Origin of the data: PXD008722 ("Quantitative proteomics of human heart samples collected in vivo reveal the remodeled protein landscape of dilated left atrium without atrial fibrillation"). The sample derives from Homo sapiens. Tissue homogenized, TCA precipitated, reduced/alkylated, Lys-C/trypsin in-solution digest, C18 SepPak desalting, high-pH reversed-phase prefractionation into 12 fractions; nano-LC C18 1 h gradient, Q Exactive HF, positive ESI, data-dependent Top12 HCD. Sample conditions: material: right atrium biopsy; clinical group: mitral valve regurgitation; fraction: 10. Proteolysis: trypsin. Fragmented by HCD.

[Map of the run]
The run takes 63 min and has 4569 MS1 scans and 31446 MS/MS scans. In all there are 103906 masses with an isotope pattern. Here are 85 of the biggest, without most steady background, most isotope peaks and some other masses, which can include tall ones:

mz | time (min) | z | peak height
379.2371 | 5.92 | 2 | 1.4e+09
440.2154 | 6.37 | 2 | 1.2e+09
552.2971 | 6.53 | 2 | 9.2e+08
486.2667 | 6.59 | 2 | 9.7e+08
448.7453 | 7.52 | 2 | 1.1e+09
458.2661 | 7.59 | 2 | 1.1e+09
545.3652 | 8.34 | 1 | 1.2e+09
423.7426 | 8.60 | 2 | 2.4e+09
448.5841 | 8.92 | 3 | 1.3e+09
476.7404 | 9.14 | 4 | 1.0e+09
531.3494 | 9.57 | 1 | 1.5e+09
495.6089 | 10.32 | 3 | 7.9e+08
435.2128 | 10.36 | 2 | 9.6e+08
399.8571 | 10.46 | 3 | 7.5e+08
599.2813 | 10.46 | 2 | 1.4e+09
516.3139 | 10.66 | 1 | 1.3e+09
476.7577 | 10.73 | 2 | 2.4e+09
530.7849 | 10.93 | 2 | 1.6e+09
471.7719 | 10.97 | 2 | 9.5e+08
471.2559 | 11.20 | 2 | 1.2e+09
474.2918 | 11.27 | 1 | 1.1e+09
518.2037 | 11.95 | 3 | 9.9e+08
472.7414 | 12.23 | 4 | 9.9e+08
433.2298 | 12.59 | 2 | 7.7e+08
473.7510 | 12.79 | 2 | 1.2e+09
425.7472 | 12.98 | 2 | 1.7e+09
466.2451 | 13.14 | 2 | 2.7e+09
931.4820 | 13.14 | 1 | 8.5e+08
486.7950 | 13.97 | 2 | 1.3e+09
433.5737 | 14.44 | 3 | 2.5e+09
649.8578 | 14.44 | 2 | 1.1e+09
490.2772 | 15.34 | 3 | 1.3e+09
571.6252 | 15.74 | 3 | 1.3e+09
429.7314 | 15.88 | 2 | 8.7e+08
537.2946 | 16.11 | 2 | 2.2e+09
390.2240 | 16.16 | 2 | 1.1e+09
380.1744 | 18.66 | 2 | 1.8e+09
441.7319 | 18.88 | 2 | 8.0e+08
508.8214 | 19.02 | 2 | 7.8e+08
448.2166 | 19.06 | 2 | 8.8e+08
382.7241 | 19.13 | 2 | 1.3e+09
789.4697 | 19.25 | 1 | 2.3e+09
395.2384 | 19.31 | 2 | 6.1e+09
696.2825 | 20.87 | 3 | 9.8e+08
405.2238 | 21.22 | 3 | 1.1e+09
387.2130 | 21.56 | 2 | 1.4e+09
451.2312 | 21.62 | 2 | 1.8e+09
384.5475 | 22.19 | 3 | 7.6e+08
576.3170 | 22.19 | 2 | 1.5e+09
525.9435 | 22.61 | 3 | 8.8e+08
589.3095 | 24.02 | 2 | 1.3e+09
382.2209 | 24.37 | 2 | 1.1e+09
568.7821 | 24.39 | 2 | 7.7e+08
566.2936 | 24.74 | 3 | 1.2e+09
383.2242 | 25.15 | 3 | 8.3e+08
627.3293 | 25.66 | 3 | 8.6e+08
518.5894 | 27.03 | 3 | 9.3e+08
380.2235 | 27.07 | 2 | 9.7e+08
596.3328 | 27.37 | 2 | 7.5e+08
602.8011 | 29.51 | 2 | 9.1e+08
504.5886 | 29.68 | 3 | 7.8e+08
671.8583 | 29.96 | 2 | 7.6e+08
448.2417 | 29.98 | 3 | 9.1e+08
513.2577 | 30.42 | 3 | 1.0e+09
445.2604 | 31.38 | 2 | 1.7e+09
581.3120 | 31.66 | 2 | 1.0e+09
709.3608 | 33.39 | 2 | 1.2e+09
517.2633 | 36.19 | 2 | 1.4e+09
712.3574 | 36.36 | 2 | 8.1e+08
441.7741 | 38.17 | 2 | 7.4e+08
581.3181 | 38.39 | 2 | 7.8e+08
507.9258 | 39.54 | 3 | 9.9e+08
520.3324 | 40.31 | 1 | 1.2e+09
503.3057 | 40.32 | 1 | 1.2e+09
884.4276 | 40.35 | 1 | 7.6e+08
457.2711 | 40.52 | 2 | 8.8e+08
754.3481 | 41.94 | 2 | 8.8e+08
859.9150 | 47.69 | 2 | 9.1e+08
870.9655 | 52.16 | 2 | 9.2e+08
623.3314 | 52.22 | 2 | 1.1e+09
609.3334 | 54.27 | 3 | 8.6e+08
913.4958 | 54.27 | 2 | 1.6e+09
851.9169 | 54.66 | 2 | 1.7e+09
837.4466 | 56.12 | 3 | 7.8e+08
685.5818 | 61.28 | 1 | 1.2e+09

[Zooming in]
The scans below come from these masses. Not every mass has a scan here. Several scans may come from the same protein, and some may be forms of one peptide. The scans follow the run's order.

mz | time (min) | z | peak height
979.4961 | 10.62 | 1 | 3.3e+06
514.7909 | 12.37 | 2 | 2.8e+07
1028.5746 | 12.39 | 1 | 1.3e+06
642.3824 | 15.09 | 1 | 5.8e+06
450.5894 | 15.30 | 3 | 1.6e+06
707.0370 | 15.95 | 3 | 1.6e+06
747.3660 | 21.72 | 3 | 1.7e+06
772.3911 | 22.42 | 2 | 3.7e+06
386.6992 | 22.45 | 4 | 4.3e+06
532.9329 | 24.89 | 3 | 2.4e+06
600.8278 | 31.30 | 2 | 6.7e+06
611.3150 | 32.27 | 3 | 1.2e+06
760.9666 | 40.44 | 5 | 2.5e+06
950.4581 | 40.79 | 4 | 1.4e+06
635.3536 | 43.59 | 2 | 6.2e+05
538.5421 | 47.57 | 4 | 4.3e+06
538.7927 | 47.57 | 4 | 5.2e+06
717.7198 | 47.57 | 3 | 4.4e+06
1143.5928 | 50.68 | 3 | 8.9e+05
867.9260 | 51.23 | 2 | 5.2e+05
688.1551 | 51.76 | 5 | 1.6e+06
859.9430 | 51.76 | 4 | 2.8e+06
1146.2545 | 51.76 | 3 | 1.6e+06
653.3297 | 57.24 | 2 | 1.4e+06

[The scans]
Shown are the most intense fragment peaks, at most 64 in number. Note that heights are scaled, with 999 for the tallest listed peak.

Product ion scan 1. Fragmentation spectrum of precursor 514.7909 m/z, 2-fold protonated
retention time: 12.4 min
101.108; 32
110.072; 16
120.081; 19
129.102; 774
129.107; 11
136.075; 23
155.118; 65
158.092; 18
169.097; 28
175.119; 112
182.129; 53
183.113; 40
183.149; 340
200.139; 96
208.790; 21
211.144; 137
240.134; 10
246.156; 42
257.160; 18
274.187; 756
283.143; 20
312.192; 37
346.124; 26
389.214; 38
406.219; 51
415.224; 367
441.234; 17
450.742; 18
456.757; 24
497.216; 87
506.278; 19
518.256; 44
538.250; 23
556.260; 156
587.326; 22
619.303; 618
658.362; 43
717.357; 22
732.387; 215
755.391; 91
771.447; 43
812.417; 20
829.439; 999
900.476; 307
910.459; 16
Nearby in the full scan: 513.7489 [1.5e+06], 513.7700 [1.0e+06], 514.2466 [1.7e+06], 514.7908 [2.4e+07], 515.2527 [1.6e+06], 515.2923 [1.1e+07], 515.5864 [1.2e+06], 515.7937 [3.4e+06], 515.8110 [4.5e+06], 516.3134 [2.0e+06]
Peaks accounted for:
175.119,y1
274.187,y2
389.214,y3
518.256,y4
619.303,y5
732.387,y6
829.439,y7
415.224,y7^2
900.476,y8
450.742,y8^2
200.139,b2
755.391,b7
158.092,y1-17
257.160,y2-17
812.417,y7-17
406.219,y7-18^2
182.129,b2-18
183.113,b2-17
101.108,a1
506.278,prec-17^2
169.097,int(AP)
183.149,int(PI-28)
211.144,int(PI)
312.192,int(PIT)
346.124,int(TED)
441.234,int(PITE)
556.260,int(PITED)
Peptide candidates: {"KAPITEDVR": 0.99}
Protein: Cardiomyopathy-associated protein 5 (CMYA5, Q8N3K9)

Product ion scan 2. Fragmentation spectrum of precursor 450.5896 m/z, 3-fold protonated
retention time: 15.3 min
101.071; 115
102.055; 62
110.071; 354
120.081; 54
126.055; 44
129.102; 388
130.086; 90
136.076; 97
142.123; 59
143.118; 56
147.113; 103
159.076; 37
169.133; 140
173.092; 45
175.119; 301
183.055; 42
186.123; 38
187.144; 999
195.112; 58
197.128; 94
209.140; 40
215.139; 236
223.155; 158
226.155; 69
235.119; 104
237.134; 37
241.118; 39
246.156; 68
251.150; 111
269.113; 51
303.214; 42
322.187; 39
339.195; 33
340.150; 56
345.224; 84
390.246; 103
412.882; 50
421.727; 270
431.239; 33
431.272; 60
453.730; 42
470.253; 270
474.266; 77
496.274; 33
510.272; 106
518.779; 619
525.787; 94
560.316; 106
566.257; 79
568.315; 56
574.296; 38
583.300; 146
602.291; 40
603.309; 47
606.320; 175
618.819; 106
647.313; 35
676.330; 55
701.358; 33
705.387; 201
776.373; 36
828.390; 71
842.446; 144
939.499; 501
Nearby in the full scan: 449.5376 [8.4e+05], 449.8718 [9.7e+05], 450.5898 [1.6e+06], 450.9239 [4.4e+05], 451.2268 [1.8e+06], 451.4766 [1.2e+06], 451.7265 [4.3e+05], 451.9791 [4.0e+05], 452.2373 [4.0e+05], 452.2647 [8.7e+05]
Peaks accounted for:
175.119,y1
303.214,y2
390.246,y3
606.320,y5
705.387,y6
842.446,y7
421.727,y7^2
939.499,y8
470.253,y8^2
518.779,y9^2
568.315,y10^2
215.139,b2
197.128,b2-18
187.144,a2
195.112,int(PP)
209.140,int(HV-28)
235.119,int(PH)
237.134,int(HV)
431.239,int(VPPH)
647.313,int(PPHVTD)
110.071,imm. H
Peptide candidates: {"TIVPPHVTDSKR": 0.99}
Protein: Cardiomyopathy-associated protein 5 (CMYA5, Q8N3K9)

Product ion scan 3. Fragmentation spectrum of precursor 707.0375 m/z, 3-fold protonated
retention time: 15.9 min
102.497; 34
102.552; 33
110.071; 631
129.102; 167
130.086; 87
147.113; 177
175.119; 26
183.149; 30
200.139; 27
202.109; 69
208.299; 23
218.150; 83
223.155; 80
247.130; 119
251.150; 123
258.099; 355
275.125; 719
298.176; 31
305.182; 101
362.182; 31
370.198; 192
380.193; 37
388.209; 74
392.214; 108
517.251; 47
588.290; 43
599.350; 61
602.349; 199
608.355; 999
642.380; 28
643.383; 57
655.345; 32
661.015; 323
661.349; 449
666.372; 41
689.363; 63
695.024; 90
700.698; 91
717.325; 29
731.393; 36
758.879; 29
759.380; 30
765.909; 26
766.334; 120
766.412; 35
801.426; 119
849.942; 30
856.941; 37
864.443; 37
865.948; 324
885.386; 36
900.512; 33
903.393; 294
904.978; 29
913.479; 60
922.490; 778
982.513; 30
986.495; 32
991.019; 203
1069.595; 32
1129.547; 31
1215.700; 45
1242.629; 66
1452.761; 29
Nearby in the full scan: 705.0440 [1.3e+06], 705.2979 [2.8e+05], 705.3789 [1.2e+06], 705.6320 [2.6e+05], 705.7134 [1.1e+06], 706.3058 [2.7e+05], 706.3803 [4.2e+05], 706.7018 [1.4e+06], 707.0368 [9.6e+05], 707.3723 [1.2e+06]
Peaks accounted for:
147.113,y1
218.150,y2
305.182,y3
392.214,y4
602.349,y6
731.393,y7
1215.700,y11
608.355,y11^2
765.909,y14^2
801.426,y15^2
865.948,y16^2
922.490,y17^2
991.019,y18^2
661.015,y18^3
275.125,b2
388.209,b3
517.251,b4
588.290,b5
903.393,b8
758.879,b13^2
986.495,b18^2
129.102,y1-18
130.086,y1-17
200.139,y2-18
599.350,y11-18^2
856.941,y16-18^2
913.479,y17-18^2
982.513,y18-17^2
370.198,b3-18
885.386,b8-18
247.130,a2
700.698,prec-18^3
223.155,int(HL-28)
251.150,int(HL)
298.176,int(PLS)
362.182,int(HLE-18)
380.193,int(HLE)
110.071,imm. H
661.349,y18^3+i
759.380,b13^2+i
766.412,y14^2+i
Peptide candidates: {"HHLEAAEDTRVKEPLSSAK selected as M+1": 0.99}
Protein: Cardiomyopathy-associated protein 5 (CMYA5, Q8N3K9)

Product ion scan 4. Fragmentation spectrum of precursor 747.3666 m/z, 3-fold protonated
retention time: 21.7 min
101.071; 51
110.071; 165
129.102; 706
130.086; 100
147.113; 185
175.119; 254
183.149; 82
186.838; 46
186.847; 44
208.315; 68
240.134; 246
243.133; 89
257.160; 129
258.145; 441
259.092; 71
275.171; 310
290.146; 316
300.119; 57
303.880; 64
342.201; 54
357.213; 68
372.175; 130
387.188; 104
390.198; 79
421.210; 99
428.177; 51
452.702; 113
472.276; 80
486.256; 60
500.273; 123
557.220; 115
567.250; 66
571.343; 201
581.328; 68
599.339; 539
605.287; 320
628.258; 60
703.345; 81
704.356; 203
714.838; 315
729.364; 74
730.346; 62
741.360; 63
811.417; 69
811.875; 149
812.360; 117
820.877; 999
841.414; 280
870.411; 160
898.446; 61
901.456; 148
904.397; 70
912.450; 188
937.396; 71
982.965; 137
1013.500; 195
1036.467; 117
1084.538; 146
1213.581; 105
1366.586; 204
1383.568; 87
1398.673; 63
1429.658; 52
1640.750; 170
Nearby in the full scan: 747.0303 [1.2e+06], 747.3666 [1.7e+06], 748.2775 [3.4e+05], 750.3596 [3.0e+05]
Peaks accounted for:
147.113,y1
275.171,y2
390.198,y3
605.287,y5
704.356,y6
841.414,y7
421.210,y7^2
912.450,y8
1013.500,y9
1084.538,y10
1213.581,y11
714.838,y13^2
1640.750,y15
820.877,y15^2
870.411,y16^2
258.145,b2
387.188,b3
500.273,b4
599.339,b5
811.417,b7
898.446,b8
1398.673,b13
982.965,b18^2
129.102,y1-18
130.086,y1-17
257.160,y2-18
811.875,y15-18^2
812.360,y15-17^2
240.134,b2-18
581.328,b5-18
472.276,a4
571.343,a5
741.360,prec-17^3
243.133,int(EI)
259.092,int(EE)
300.119,int(PDS)
342.201,int(EIV)
372.175,int(EEI)
428.177,int(PDSQ)
557.220,int(PDSQE)
628.258,int(PDSQEA)
101.071,imm. Q
110.071,imm. H
Peptide candidates: {"KEEIVPDSQEATAHVSQDQK selected as M+1": 0.99}
Protein: Cardiomyopathy-associated protein 5 (CMYA5, Q8N3K9)

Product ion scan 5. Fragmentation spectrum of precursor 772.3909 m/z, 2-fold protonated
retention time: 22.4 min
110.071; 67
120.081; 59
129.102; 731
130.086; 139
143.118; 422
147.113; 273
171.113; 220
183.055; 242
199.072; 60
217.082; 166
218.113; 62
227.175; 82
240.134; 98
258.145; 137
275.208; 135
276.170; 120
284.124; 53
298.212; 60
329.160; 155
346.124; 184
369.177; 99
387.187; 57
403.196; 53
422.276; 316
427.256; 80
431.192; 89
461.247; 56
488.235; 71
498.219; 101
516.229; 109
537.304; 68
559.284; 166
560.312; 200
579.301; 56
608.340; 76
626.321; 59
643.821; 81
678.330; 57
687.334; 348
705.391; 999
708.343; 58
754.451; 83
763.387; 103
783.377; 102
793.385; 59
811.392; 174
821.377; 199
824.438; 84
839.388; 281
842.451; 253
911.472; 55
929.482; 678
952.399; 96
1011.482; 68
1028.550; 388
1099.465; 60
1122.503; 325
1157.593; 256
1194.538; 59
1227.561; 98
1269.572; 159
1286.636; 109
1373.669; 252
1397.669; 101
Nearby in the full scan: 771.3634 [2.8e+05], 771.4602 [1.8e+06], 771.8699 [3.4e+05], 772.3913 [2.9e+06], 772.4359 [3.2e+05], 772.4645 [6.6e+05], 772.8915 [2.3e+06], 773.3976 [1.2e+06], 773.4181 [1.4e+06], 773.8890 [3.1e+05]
Peaks accounted for:
147.113,y1
275.208,y2
422.276,y3
537.304,y4
608.340,y5
705.391,y6
842.451,y7
929.482,y8
1028.550,y9
1157.593,y10
579.301,y10^2
1286.636,y11
643.821,y11^2
1373.669,y12
687.334,y12^2
171.113,b2
258.145,b3
387.187,b4
516.229,b5
839.388,b8
1122.503,b11
1269.572,b12
1397.669,b13
129.102,y1-18
130.086,y1-17
824.438,y7-18
911.472,y8-18
678.330,y12-18^2
240.134,b3-18
369.177,b4-18
498.219,b5-18
821.377,b8-18
143.118,a2
488.235,a5
811.392,a8
763.387,prec-18^2
199.072,int(SE-18)
217.082,int(SE)
276.170,int(FK)
284.124,int(PAD)
346.124,int(SEE)
431.192,int(PADF)
559.284,int(PADFK)
110.071,imm. H
120.081,imm. F
Peptide candidates: {"GLSEEVSHPADFKK": 0.99}
Protein: Cardiomyopathy-associated protein 5 (CMYA5, Q8N3K9)

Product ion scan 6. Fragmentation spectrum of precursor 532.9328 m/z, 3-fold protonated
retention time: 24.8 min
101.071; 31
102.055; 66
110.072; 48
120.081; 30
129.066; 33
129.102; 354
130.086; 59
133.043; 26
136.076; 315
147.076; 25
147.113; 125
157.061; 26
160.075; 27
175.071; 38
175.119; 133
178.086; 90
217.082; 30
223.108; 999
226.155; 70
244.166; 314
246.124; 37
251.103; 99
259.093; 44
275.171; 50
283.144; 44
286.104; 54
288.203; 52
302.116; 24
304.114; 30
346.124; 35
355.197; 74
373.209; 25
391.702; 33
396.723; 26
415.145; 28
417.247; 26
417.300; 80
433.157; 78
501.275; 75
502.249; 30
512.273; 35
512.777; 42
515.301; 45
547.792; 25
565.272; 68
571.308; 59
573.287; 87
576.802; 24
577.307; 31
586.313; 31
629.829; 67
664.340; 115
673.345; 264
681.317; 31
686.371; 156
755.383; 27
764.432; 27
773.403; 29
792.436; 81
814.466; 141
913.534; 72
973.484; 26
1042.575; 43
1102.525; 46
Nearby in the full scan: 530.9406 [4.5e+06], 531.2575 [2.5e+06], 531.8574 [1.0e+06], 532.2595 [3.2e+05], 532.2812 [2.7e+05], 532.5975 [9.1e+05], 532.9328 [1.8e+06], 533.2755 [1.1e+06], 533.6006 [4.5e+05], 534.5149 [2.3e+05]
Peaks accounted for:
147.113,y1
244.166,y2
373.209,y3
502.249,y4
573.287,y5
686.371,y6
814.466,y7
913.534,y8
1042.575,y9
586.313,y10^2
629.829,y11^2
673.345,y12^2
251.103,b2
129.102,y1-18
130.086,y1-17
226.155,y2-18
355.197,y3-18
577.307,y10-18^2
664.340,y12-18^2
223.108,a2
147.076,int(SS-28)
157.061,int(SS-18)
175.071,int(SS)
217.082,int(SE)
259.093,int(EE)
286.104,int(SSE-18)
304.114,int(SSE)
346.124,int(SEE)
433.157,int(SSEE)
102.055,imm. E
136.076,imm. Y
Peptide candidates: {"SYSSEEVKLAEEPK selected as M+1": 0.99}
Protein: Cardiomyopathy-associated protein 5 (CMYA5, Q8N3K9)

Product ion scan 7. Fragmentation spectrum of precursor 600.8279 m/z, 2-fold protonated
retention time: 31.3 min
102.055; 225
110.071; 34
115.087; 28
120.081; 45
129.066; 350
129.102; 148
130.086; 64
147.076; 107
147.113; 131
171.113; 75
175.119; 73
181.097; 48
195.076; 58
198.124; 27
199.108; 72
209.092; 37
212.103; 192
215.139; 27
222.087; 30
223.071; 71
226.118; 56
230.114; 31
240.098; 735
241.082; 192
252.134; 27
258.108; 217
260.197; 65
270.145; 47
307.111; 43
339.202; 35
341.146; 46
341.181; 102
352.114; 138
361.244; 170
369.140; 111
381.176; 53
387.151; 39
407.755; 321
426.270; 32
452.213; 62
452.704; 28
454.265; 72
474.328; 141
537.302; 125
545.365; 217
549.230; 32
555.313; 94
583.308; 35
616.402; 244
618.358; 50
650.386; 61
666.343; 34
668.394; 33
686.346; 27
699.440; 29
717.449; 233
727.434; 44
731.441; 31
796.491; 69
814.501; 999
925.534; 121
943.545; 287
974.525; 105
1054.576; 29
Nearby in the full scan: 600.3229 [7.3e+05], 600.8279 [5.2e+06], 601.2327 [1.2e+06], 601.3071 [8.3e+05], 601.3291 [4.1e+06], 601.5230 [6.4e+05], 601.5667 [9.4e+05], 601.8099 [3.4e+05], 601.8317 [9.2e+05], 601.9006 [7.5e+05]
Peaks accounted for:
147.113,y1
260.197,y2
361.244,y3
474.328,y4
545.365,y5
616.402,y6
717.449,y7
814.501,y8
407.755,y8^2
943.545,y9
258.108,b2
387.151,b3
129.102,y1-18
130.086,y1-17
699.440,y7-18
796.491,y8-18
925.534,y9-18
1054.576,y10-17
240.098,b2-18
241.082,b2-17
369.140,b3-18
102.055,a1
230.114,a2
171.113,int(PT-28)
181.097,int(PT-18)
199.108,int(PT)
215.139,int(LT)
252.134,int(PTA-18)
270.145,int(PTA)
341.181,int(PTAA)
454.265,int(PTAAL)
555.313,int(PTAALT)
Peptide candidates: {"EQEPTAALTLK": 0.99}
Protein: Cardiomyopathy-associated protein 5 (CMYA5, Q8N3K9)

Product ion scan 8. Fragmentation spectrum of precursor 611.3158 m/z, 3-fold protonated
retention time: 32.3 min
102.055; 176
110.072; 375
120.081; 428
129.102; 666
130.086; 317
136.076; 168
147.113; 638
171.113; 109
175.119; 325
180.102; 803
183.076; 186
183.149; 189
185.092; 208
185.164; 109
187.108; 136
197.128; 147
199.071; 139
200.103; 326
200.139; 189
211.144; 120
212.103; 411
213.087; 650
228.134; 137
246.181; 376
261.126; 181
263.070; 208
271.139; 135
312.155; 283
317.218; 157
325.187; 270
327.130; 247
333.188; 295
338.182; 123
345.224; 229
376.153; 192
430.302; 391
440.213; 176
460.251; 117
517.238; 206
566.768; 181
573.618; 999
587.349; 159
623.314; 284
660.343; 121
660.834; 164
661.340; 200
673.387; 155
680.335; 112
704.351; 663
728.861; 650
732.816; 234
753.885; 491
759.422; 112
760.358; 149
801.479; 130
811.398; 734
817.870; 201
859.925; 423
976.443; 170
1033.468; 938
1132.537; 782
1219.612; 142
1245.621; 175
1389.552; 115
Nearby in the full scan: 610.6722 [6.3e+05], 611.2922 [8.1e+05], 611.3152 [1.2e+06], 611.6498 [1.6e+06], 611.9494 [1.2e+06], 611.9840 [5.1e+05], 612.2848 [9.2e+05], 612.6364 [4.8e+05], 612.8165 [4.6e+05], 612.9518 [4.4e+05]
Peaks accounted for:
147.113,y1
317.218,y3
430.302,y4
673.387,y6
801.479,y7
1219.612,y11
660.834,y12^2
704.351,y13^2
753.885,y14^2
811.398,y15^2
859.925,y16^2
573.618,y16^3
211.144,b2
129.102,y1-18
130.086,y1-17
183.149,a2
312.155,int(PDV)
102.055,imm. E
661.340,y12^2+i
Peptide candidates: {"LPDVSTSSEDKQDLGIK": 0.99}
Protein: Cardiomyopathy-associated protein 5 (CMYA5, Q8N3K9)
Probable second peptide in the scan: IM[Oxidation]DPNIVGSEHYDVAR (3+, m/z 611.29): y1 175.119, b2 261.126, y3 345.224, b3 376.153, y4 460.251, y5 623.314, y8 976.443, y9 1033.468, y10 1132.537, y11 1245.621

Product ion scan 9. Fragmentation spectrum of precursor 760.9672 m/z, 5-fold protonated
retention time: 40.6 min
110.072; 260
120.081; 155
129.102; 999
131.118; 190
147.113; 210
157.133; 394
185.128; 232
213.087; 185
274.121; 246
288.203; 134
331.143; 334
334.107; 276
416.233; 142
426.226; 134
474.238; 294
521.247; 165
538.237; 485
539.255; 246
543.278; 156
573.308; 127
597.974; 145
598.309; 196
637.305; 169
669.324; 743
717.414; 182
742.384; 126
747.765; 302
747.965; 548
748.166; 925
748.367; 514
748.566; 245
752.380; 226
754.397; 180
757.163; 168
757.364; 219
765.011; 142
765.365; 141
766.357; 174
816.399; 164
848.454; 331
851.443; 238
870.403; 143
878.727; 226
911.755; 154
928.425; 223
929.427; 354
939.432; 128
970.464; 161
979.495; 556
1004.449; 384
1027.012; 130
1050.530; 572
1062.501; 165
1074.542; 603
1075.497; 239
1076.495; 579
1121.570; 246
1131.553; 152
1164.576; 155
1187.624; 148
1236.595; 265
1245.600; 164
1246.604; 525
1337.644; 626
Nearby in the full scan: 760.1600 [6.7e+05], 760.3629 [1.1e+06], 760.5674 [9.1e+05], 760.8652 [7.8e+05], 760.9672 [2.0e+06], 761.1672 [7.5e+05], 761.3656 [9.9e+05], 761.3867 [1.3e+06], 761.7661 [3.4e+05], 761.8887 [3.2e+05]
Peaks accounted for:
288.203,y2
754.397,y6
851.443,y7
426.226,y7^2
1164.576,y10
539.255,b5
765.365,b7
521.247,b5-18
1004.449,b18-17^2
747.765,prec-64^5
757.163,prec-17^5
110.072,imm. H
120.081,imm. F
747.965,prec-64^5+i
748.166,prec-64^5+2i
748.367,prec-64^5+3i
757.364,prec-17^5+i
Peptide candidates: {"HSQSVPQ[Deamidated]QPEDEAKPHEVEPPSVTPDTPATM[Oxidation]FLR selected as M+2": 0.35, "HSQSVPQQPEDEAKPHEVEPPSVTPDTPATM[Oxidation]FLR selected as M+3": 0.15, "HSQSVPQQ[Deamidated]PEDEAKPHEVEPPSVTPDTPATM[Oxidation]FLR selected as M+2": 0.05}
The 1 Da shift has two readings: isotope or deamidation.
Protein: Cardiomyopathy-associated protein 5 (CMYA5, Q8N3K9), if the peptide is right

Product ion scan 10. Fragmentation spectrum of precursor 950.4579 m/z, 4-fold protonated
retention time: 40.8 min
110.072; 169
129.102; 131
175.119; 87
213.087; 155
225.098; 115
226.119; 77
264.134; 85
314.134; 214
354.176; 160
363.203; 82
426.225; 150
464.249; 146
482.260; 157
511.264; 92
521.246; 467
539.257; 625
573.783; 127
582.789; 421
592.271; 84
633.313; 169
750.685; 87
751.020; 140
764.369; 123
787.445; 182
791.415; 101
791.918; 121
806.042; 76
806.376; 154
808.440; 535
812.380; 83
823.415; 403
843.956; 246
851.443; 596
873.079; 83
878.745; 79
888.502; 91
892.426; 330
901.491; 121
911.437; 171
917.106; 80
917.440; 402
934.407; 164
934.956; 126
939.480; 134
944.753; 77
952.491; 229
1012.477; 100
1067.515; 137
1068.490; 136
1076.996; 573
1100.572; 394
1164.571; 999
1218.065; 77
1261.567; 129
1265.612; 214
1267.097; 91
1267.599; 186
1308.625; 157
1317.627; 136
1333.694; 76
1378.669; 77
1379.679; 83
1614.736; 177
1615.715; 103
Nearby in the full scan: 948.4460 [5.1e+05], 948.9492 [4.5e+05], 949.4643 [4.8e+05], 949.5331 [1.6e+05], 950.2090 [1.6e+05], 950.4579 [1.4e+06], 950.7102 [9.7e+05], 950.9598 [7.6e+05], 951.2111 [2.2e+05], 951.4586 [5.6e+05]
Peaks accounted for:
175.119,y1
851.443,y7
426.225,y7^2
952.491,y8
1067.515,y9
1164.571,y10
582.789,y10^2
1265.612,y11
633.313,y11^2
823.415,y15^2
225.098,b2
539.257,b5
764.369,b7
892.426,b8
521.246,b14^3
1012.477,b18^2
1076.996,b19^2
750.685,b20^3
1267.097,b23^2
1317.627,b24^2
878.745,b24^3
787.445,y7-64
1100.572,y10-64
573.783,y10-18^2
791.415,y15-64^2
1068.490,b19-17^2
1308.625,b24-18^2
511.264,a5
213.087,int(PD)
226.119,int(PQ)
314.134,int(TPD)
354.176,int(PQQ)
482.260,int(PPSVT)
592.271,int(PHEVE)
110.072,imm. H
751.020,b20^3+i
791.918,y15-64^2+i
1267.599,b23^2+i
Peptide candidates: {"HSQSVPQQPEDEAKPHEVEPPSVTPDTPATM[Oxidation]FLR selected as M+1": 0.85}
Protein: Cardiomyopathy-associated protein 5 (CMYA5, Q8N3K9)

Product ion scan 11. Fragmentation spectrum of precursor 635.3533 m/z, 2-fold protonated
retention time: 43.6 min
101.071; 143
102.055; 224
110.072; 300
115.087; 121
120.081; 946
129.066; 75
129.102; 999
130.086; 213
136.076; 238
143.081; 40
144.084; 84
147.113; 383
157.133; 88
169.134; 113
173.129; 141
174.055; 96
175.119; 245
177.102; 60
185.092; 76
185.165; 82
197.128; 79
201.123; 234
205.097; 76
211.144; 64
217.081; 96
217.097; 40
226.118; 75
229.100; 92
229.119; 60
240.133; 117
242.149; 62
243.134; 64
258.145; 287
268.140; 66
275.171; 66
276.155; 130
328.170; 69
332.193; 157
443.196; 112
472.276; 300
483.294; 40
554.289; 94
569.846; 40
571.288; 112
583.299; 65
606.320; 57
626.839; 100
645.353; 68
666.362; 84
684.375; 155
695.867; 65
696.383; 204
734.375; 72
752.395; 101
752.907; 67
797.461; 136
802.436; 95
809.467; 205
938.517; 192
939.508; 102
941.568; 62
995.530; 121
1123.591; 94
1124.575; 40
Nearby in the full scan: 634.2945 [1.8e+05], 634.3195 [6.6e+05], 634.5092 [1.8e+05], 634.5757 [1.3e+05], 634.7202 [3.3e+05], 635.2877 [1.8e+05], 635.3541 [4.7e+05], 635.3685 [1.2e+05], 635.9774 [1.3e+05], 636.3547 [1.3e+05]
Peaks accounted for:
147.113,y1
275.171,y2
332.193,y3
268.140,b2
583.299,b5
696.383,b6
809.467,b7
938.517,b8
995.530,b9
1123.591,b10
129.102,y1-18
130.086,y1-17
258.145,y2-17
626.839,prec-17^2
101.071,imm. Q
102.055,imm. E
Peptide candidates: {"[Gln->pyro-Glu]-QRAIMLLEGQK": 0.99}
Protein: Epimerase family protein SDR39U1 (SDR39U1, Q9NRG7)

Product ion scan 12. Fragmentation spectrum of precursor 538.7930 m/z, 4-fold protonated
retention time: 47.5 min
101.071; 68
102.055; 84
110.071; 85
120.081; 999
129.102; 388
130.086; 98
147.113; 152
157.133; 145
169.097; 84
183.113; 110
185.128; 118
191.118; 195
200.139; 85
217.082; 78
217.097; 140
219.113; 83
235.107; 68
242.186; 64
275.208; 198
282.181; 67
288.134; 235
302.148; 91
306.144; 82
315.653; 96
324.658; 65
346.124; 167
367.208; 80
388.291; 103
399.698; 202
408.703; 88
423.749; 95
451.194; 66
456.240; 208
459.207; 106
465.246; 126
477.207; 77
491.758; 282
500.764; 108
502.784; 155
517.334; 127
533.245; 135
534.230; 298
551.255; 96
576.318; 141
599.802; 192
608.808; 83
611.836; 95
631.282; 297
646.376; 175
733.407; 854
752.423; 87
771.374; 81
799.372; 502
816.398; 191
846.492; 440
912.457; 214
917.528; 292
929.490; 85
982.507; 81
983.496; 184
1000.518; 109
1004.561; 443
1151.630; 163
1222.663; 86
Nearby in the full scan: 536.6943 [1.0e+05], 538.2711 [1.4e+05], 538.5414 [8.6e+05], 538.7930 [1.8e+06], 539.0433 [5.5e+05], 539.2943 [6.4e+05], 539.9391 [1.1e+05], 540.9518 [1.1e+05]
Peaks accounted for:
147.113,y1
275.208,y2
388.291,y3
517.334,y4
646.376,y5
733.407,y6
367.208,y6^2
846.492,y7
423.749,y7^2
917.528,y8
1004.561,y9
502.784,y9^2
1151.630,y10
576.318,y10^2
1222.663,y11
611.836,y11^2
752.423,y14^2
551.255,b5
324.658,b6^2
816.398,b8
408.703,b8^2
929.490,b9
465.246,b9^2
1000.518,b10
500.764,b10^2
129.102,y1-18
130.086,y1-17
477.207,b4-17
533.245,b5-18
534.230,b5-17
631.282,b6-17
315.653,b6-18^2
799.372,b8-17
399.698,b8-18^2
912.457,b9-17
456.240,b9-18^2
982.507,b10-18
983.496,b10-17
491.758,b10-18^2
608.808,b12-18^2
101.071,a1
200.139,a2
157.133,int(AL-28)
169.097,int(PA)
185.128,int(AL)
191.118,int(AF-28)
217.082,int(SE)
217.097,int(FS-18)
219.113,int(AF)
235.107,int(FS)
242.186,int(IK)
282.181,int(PAL)
288.134,int(AFS-18)
306.144,int(AFS)
346.124,int(SEE)
459.207,int(LSEE)
102.055,imm. E
110.071,imm. H
120.081,imm. F
Peptide candidates: {"QVEHGPPALAFSALSEEIKK selected as M+1": 0.99}
Protein: Cardiomyopathy-associated protein 5 (CMYA5, Q8N3K9)

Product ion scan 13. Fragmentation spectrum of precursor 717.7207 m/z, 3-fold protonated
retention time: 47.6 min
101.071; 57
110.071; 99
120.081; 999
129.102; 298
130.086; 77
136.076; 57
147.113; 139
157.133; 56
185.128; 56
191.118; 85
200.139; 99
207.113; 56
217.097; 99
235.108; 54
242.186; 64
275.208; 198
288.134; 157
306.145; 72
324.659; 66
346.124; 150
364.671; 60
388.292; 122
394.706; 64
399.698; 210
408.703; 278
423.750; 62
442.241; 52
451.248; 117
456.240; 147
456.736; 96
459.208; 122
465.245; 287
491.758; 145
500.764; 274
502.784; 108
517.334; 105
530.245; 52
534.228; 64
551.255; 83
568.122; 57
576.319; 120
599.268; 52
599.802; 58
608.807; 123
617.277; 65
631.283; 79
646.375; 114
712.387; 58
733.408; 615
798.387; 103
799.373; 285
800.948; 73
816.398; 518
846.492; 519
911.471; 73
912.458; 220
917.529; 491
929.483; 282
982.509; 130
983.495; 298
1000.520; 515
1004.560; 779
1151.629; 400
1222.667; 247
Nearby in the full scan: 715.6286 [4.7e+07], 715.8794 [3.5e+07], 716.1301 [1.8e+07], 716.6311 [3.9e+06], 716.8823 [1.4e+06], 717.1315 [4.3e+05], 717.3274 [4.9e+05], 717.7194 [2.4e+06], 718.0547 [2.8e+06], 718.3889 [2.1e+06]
Peaks accounted for:
147.113,y1
275.208,y2
388.292,y3
517.334,y4
646.375,y5
733.408,y6
846.492,y7
423.750,y7^2
917.529,y8
1004.560,y9
502.784,y9^2
1151.629,y10
576.319,y10^2
1222.667,y11
800.948,y15^2
551.255,b5
324.659,b6^2
816.398,b8
408.703,b8^2
929.483,b9
465.245,b9^2
1000.520,b10
500.764,b10^2
129.102,y1-18
130.086,y1-17
534.228,b5-17
631.283,b6-17
364.671,b7-17^2
798.387,b8-18
799.373,b8-17
399.698,b8-18^2
911.471,b9-18
912.458,b9-17
456.240,b9-18^2
456.736,b9-17^2
982.509,b10-18
983.495,b10-17
491.758,b10-18^2
608.807,b12-18^2
101.071,a1
200.139,a2
157.133,int(AL-28)
185.128,int(AL)
207.113,int(FS-28)
217.097,int(FS-18)
235.108,int(FS)
242.186,int(IK)
288.134,int(AFS-18)
306.145,int(AFS)
346.124,int(SEE)
459.208,int(LSEE)
110.071,imm. H
120.081,imm. F
Peptide candidates: {"QVEHGPPALAFSALSEEIKK": 0.99}
Protein: Cardiomyopathy-associated protein 5 (CMYA5, Q8N3K9)

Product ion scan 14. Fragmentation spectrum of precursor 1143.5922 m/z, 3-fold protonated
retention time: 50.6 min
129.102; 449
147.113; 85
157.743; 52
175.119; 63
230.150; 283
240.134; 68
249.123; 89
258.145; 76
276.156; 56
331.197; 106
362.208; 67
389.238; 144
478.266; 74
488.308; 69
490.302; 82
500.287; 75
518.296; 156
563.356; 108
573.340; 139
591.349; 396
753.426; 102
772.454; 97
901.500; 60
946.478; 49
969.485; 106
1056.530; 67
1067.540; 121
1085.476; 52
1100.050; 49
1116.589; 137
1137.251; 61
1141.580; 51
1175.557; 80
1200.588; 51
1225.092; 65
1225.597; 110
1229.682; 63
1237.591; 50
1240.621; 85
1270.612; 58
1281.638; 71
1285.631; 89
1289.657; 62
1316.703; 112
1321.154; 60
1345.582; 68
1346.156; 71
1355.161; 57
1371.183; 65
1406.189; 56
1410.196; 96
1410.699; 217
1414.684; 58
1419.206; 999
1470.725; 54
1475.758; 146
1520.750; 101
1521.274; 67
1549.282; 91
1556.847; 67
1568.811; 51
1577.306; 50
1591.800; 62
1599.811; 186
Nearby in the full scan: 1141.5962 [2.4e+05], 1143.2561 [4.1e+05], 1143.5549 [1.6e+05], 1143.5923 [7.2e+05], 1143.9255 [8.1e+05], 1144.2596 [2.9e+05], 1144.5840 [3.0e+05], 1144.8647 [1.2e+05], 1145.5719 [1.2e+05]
Peaks accounted for:
147.113,y1
276.156,y2
389.238,y3
488.308,y4
772.454,y7
901.500,y8
1116.589,y10
1229.682,y11
1316.703,y12
1285.631,y22^2
1321.154,y23^2
1419.206,y25^2
1475.758,y26^2
1549.282,y27^2
1599.811,y28^2
230.150,b2
331.197,b3
478.266,b4
591.349,b5
1056.530,b18^2
1100.050,b19^2
1470.725,b26^2
129.102,y1-18
258.145,y2-18
1410.196,y25-18^2
1410.699,y25-17^2
573.340,b5-18
563.356,a5
1137.251,prec-18^3
249.123,int(TF)
362.208,int(TFL)
490.302,int(KTFL)
Peptide candidates: {"TKTFLPVALSC[Carbamidomethyl]RDEIENHSLSQEGNLVLEK selected as M+1": 0.99}
Protein: Cardiomyopathy-associated protein 5 (CMYA5, Q8N3K9)

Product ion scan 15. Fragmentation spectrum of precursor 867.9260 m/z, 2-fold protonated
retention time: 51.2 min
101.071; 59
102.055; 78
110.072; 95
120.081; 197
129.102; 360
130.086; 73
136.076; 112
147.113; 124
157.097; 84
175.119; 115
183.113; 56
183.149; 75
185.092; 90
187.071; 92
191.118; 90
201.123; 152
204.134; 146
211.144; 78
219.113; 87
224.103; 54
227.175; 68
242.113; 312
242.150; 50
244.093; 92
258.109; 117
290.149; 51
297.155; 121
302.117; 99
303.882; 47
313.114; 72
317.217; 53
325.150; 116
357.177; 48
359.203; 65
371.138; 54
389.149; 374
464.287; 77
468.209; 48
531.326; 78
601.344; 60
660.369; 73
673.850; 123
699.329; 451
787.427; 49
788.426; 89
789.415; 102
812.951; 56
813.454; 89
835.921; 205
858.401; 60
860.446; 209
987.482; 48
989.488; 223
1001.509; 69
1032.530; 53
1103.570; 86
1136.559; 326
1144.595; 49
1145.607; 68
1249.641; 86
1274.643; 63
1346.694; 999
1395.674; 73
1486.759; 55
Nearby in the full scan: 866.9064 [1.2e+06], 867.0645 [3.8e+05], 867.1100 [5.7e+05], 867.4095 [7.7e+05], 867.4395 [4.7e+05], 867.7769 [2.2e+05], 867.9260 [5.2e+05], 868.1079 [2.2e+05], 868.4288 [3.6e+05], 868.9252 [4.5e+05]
Peaks accounted for:
175.119,y1
531.326,y5
660.369,y6
789.415,y7
860.446,y8
989.488,y9
1136.559,y10
1249.641,y11
1346.694,y12
673.850,y12^2
185.092,b2
242.113,b3
389.149,b4
1486.759,y14-64
224.103,b3-18
325.150,b4-64
371.138,b4-18
157.097,a2
835.921,prec-64^2
183.113,int(LS-18)
183.149,int(PL-28)
187.071,int(EG)
201.123,int(LS)
211.144,int(PL)
302.117,int(PGM[Oxidation])
102.055,imm. E
120.081,imm. F
Peptide candidates: {"SPGM[Oxidation]PLFEAEEGVLSR": 0.99}
Protein: Cardiomyopathy-associated protein 5 (CMYA5, Q8N3K9)

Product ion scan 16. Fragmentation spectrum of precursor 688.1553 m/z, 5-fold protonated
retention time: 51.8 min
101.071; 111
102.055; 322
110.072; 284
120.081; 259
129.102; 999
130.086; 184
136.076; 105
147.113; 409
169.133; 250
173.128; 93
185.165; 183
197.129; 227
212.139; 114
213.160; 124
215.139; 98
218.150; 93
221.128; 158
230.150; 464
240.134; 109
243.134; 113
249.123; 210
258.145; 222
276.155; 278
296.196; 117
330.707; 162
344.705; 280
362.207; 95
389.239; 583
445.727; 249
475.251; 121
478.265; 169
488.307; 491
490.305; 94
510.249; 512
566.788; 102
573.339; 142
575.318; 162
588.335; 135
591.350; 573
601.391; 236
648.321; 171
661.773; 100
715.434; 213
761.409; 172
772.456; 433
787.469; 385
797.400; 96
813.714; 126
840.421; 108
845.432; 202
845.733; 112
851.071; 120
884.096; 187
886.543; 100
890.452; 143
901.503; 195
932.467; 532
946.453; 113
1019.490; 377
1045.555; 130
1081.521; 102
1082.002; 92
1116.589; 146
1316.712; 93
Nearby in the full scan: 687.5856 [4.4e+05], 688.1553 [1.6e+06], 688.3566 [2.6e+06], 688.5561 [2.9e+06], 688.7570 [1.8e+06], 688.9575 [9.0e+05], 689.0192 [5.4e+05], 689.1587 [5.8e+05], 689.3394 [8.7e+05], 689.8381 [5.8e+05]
Peaks accounted for:
147.113,y1
276.155,y2
389.239,y3
488.307,y4
601.391,y5
715.434,y6
772.456,y7
901.503,y8
1116.589,y10
1316.712,y12
851.071,y22^3
884.096,y23^3
230.150,b2
478.265,b4
591.350,b5
344.705,b6^2
787.469,b7
886.543,b8
129.102,y1-18
130.086,y1-17
258.145,y2-18
840.421,y15-17^2
212.139,b2-18
573.339,b5-18
169.133,int(PV-28)
185.165,int(VL-28)
197.129,int(PV)
213.160,int(VL)
215.139,int(EI-28)
221.128,int(TF-28)
243.134,int(EI)
249.123,int(TF)
296.196,int(PVV)
362.207,int(TFL)
490.305,int(KTFL)
101.071,imm. Q
102.055,imm. E
110.072,imm. H
120.081,imm. F
Peptide candidates: {"TKTFLPVVLSC[Carbamidomethyl]HDEIENHSLSQEGNLVLEK": 0.99}
Protein: Cardiomyopathy-associated protein 5 (CMYA5, Q8N3K9)

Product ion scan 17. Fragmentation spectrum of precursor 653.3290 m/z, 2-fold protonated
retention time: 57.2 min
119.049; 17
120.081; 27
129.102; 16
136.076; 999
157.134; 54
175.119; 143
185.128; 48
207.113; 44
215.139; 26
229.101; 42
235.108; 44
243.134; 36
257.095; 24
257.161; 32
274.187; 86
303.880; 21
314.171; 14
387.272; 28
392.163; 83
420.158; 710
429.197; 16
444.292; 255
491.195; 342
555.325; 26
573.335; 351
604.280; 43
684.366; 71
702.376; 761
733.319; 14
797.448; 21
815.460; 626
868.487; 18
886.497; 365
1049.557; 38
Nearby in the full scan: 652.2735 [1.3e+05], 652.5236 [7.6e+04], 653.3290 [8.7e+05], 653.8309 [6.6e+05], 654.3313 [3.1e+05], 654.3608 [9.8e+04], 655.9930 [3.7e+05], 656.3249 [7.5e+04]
Peaks accounted for:
175.119,y1
274.187,y2
387.272,y3
444.292,y4
573.335,y5
702.376,y6
815.460,y7
886.497,y8
1049.557,y9
257.095,b2
420.158,b3
491.195,b4
604.280,b5
733.319,b6
257.161,y2-17
555.325,y5-18
684.366,y6-18
797.448,y7-18
868.487,y8-18
229.101,a2
392.163,a3
157.134,int(AL-28)
185.128,int(AL)
207.113,int(YA-28)
215.139,int(LE-28)
235.108,int(YA)
243.134,int(LE)
314.171,int(ALE)
429.197,int(LEEG)
136.076,imm. Y
Peptide candidates: {"C[Pyro-carbamidomethyl]LYALEEGIVR": 0.75}
Protein: Large ribosomal subunit protein bL27m (MRPL27, Q9P0M9), if the peptide is right

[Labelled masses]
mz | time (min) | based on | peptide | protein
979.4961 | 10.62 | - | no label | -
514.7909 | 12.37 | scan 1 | KAPITEDVR | CMYA5
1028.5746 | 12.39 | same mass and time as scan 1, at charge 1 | KAPITEDVR | CMYA5
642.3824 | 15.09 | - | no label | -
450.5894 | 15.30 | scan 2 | TIVPPHVTDSKR | CMYA5
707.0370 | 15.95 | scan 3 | HHLEAAEDTRVKEPLSSAK selected as M+1 | CMYA5
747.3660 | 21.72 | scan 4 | KEEIVPDSQEATAHVSQDQK selected as M+1 | CMYA5
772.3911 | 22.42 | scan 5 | GLSEEVSHPADFKK | CMYA5
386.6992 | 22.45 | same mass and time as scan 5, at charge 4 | GLSEEVSHPADFKK | CMYA5
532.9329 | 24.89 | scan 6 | SYSSEEVKLAEEPK selected as M+1 | CMYA5
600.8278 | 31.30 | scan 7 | EQEPTAALTLK | CMYA5
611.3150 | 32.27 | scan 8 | LPDVSTSSEDKQDLGIK | CMYA5
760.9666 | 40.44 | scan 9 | HSQSVPQ[Deamidated]QPEDEAKPHEVEPPSVTPDTPATM[Oxidation]FLR selected as M+2 (only a guess) | CMYA5, if the peptide is right
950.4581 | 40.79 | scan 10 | HSQSVPQQPEDEAKPHEVEPPSVTPDTPATM[Oxidation]FLR selected as M+1 | CMYA5
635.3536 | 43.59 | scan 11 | [Gln->pyro-Glu]-QRAIMLLEGQK | SDR39U1
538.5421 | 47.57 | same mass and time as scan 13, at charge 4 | QVEHGPPALAFSALSEEIKK | CMYA5
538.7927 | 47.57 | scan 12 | QVEHGPPALAFSALSEEIKK selected as M+1 | CMYA5
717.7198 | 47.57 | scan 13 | QVEHGPPALAFSALSEEIKK | CMYA5
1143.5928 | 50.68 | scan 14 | TKTFLPVALSC[Carbamidomethyl]RDEIENHSLSQEGNLVLEK selected as M+1 | CMYA5
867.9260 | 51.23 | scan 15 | SPGM[Oxidation]PLFEAEEGVLSR | CMYA5
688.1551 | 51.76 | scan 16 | TKTFLPVVLSC[Carbamidomethyl]HDEIENHSLSQEGNLVLEK | CMYA5
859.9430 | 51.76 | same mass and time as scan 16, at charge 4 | TKTFLPVVLSC[Carbamidomethyl]HDEIENHSLSQEGNLVLEK | CMYA5
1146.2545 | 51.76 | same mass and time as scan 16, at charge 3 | TKTFLPVVLSC[Carbamidomethyl]HDEIENHSLSQEGNLVLEK | CMYA5
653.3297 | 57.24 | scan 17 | C[Pyro-carbamidomethyl]LYALEEGIVR (uncertain) | MRPL27, if the peptide is right

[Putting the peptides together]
- Scans 1, 2, 3, 4, 5, 6, 7, 8, 10, 12, 13, 14, 15 and 16: 13 peptides of Cardiomyopathy-associated protein 5 (CMYA5, Q8N3K9). These scans cover residues 359-392, 1183-1193, 1206-1225, 1326-1345, 1750-1763, 1836-1852, 1979-1992, 2334-2345, 2632-2661, 2720-2749, 2871-2889, 3152-3167 and 3322-3330 of its 4069 residues. Scan 9 may belong here too.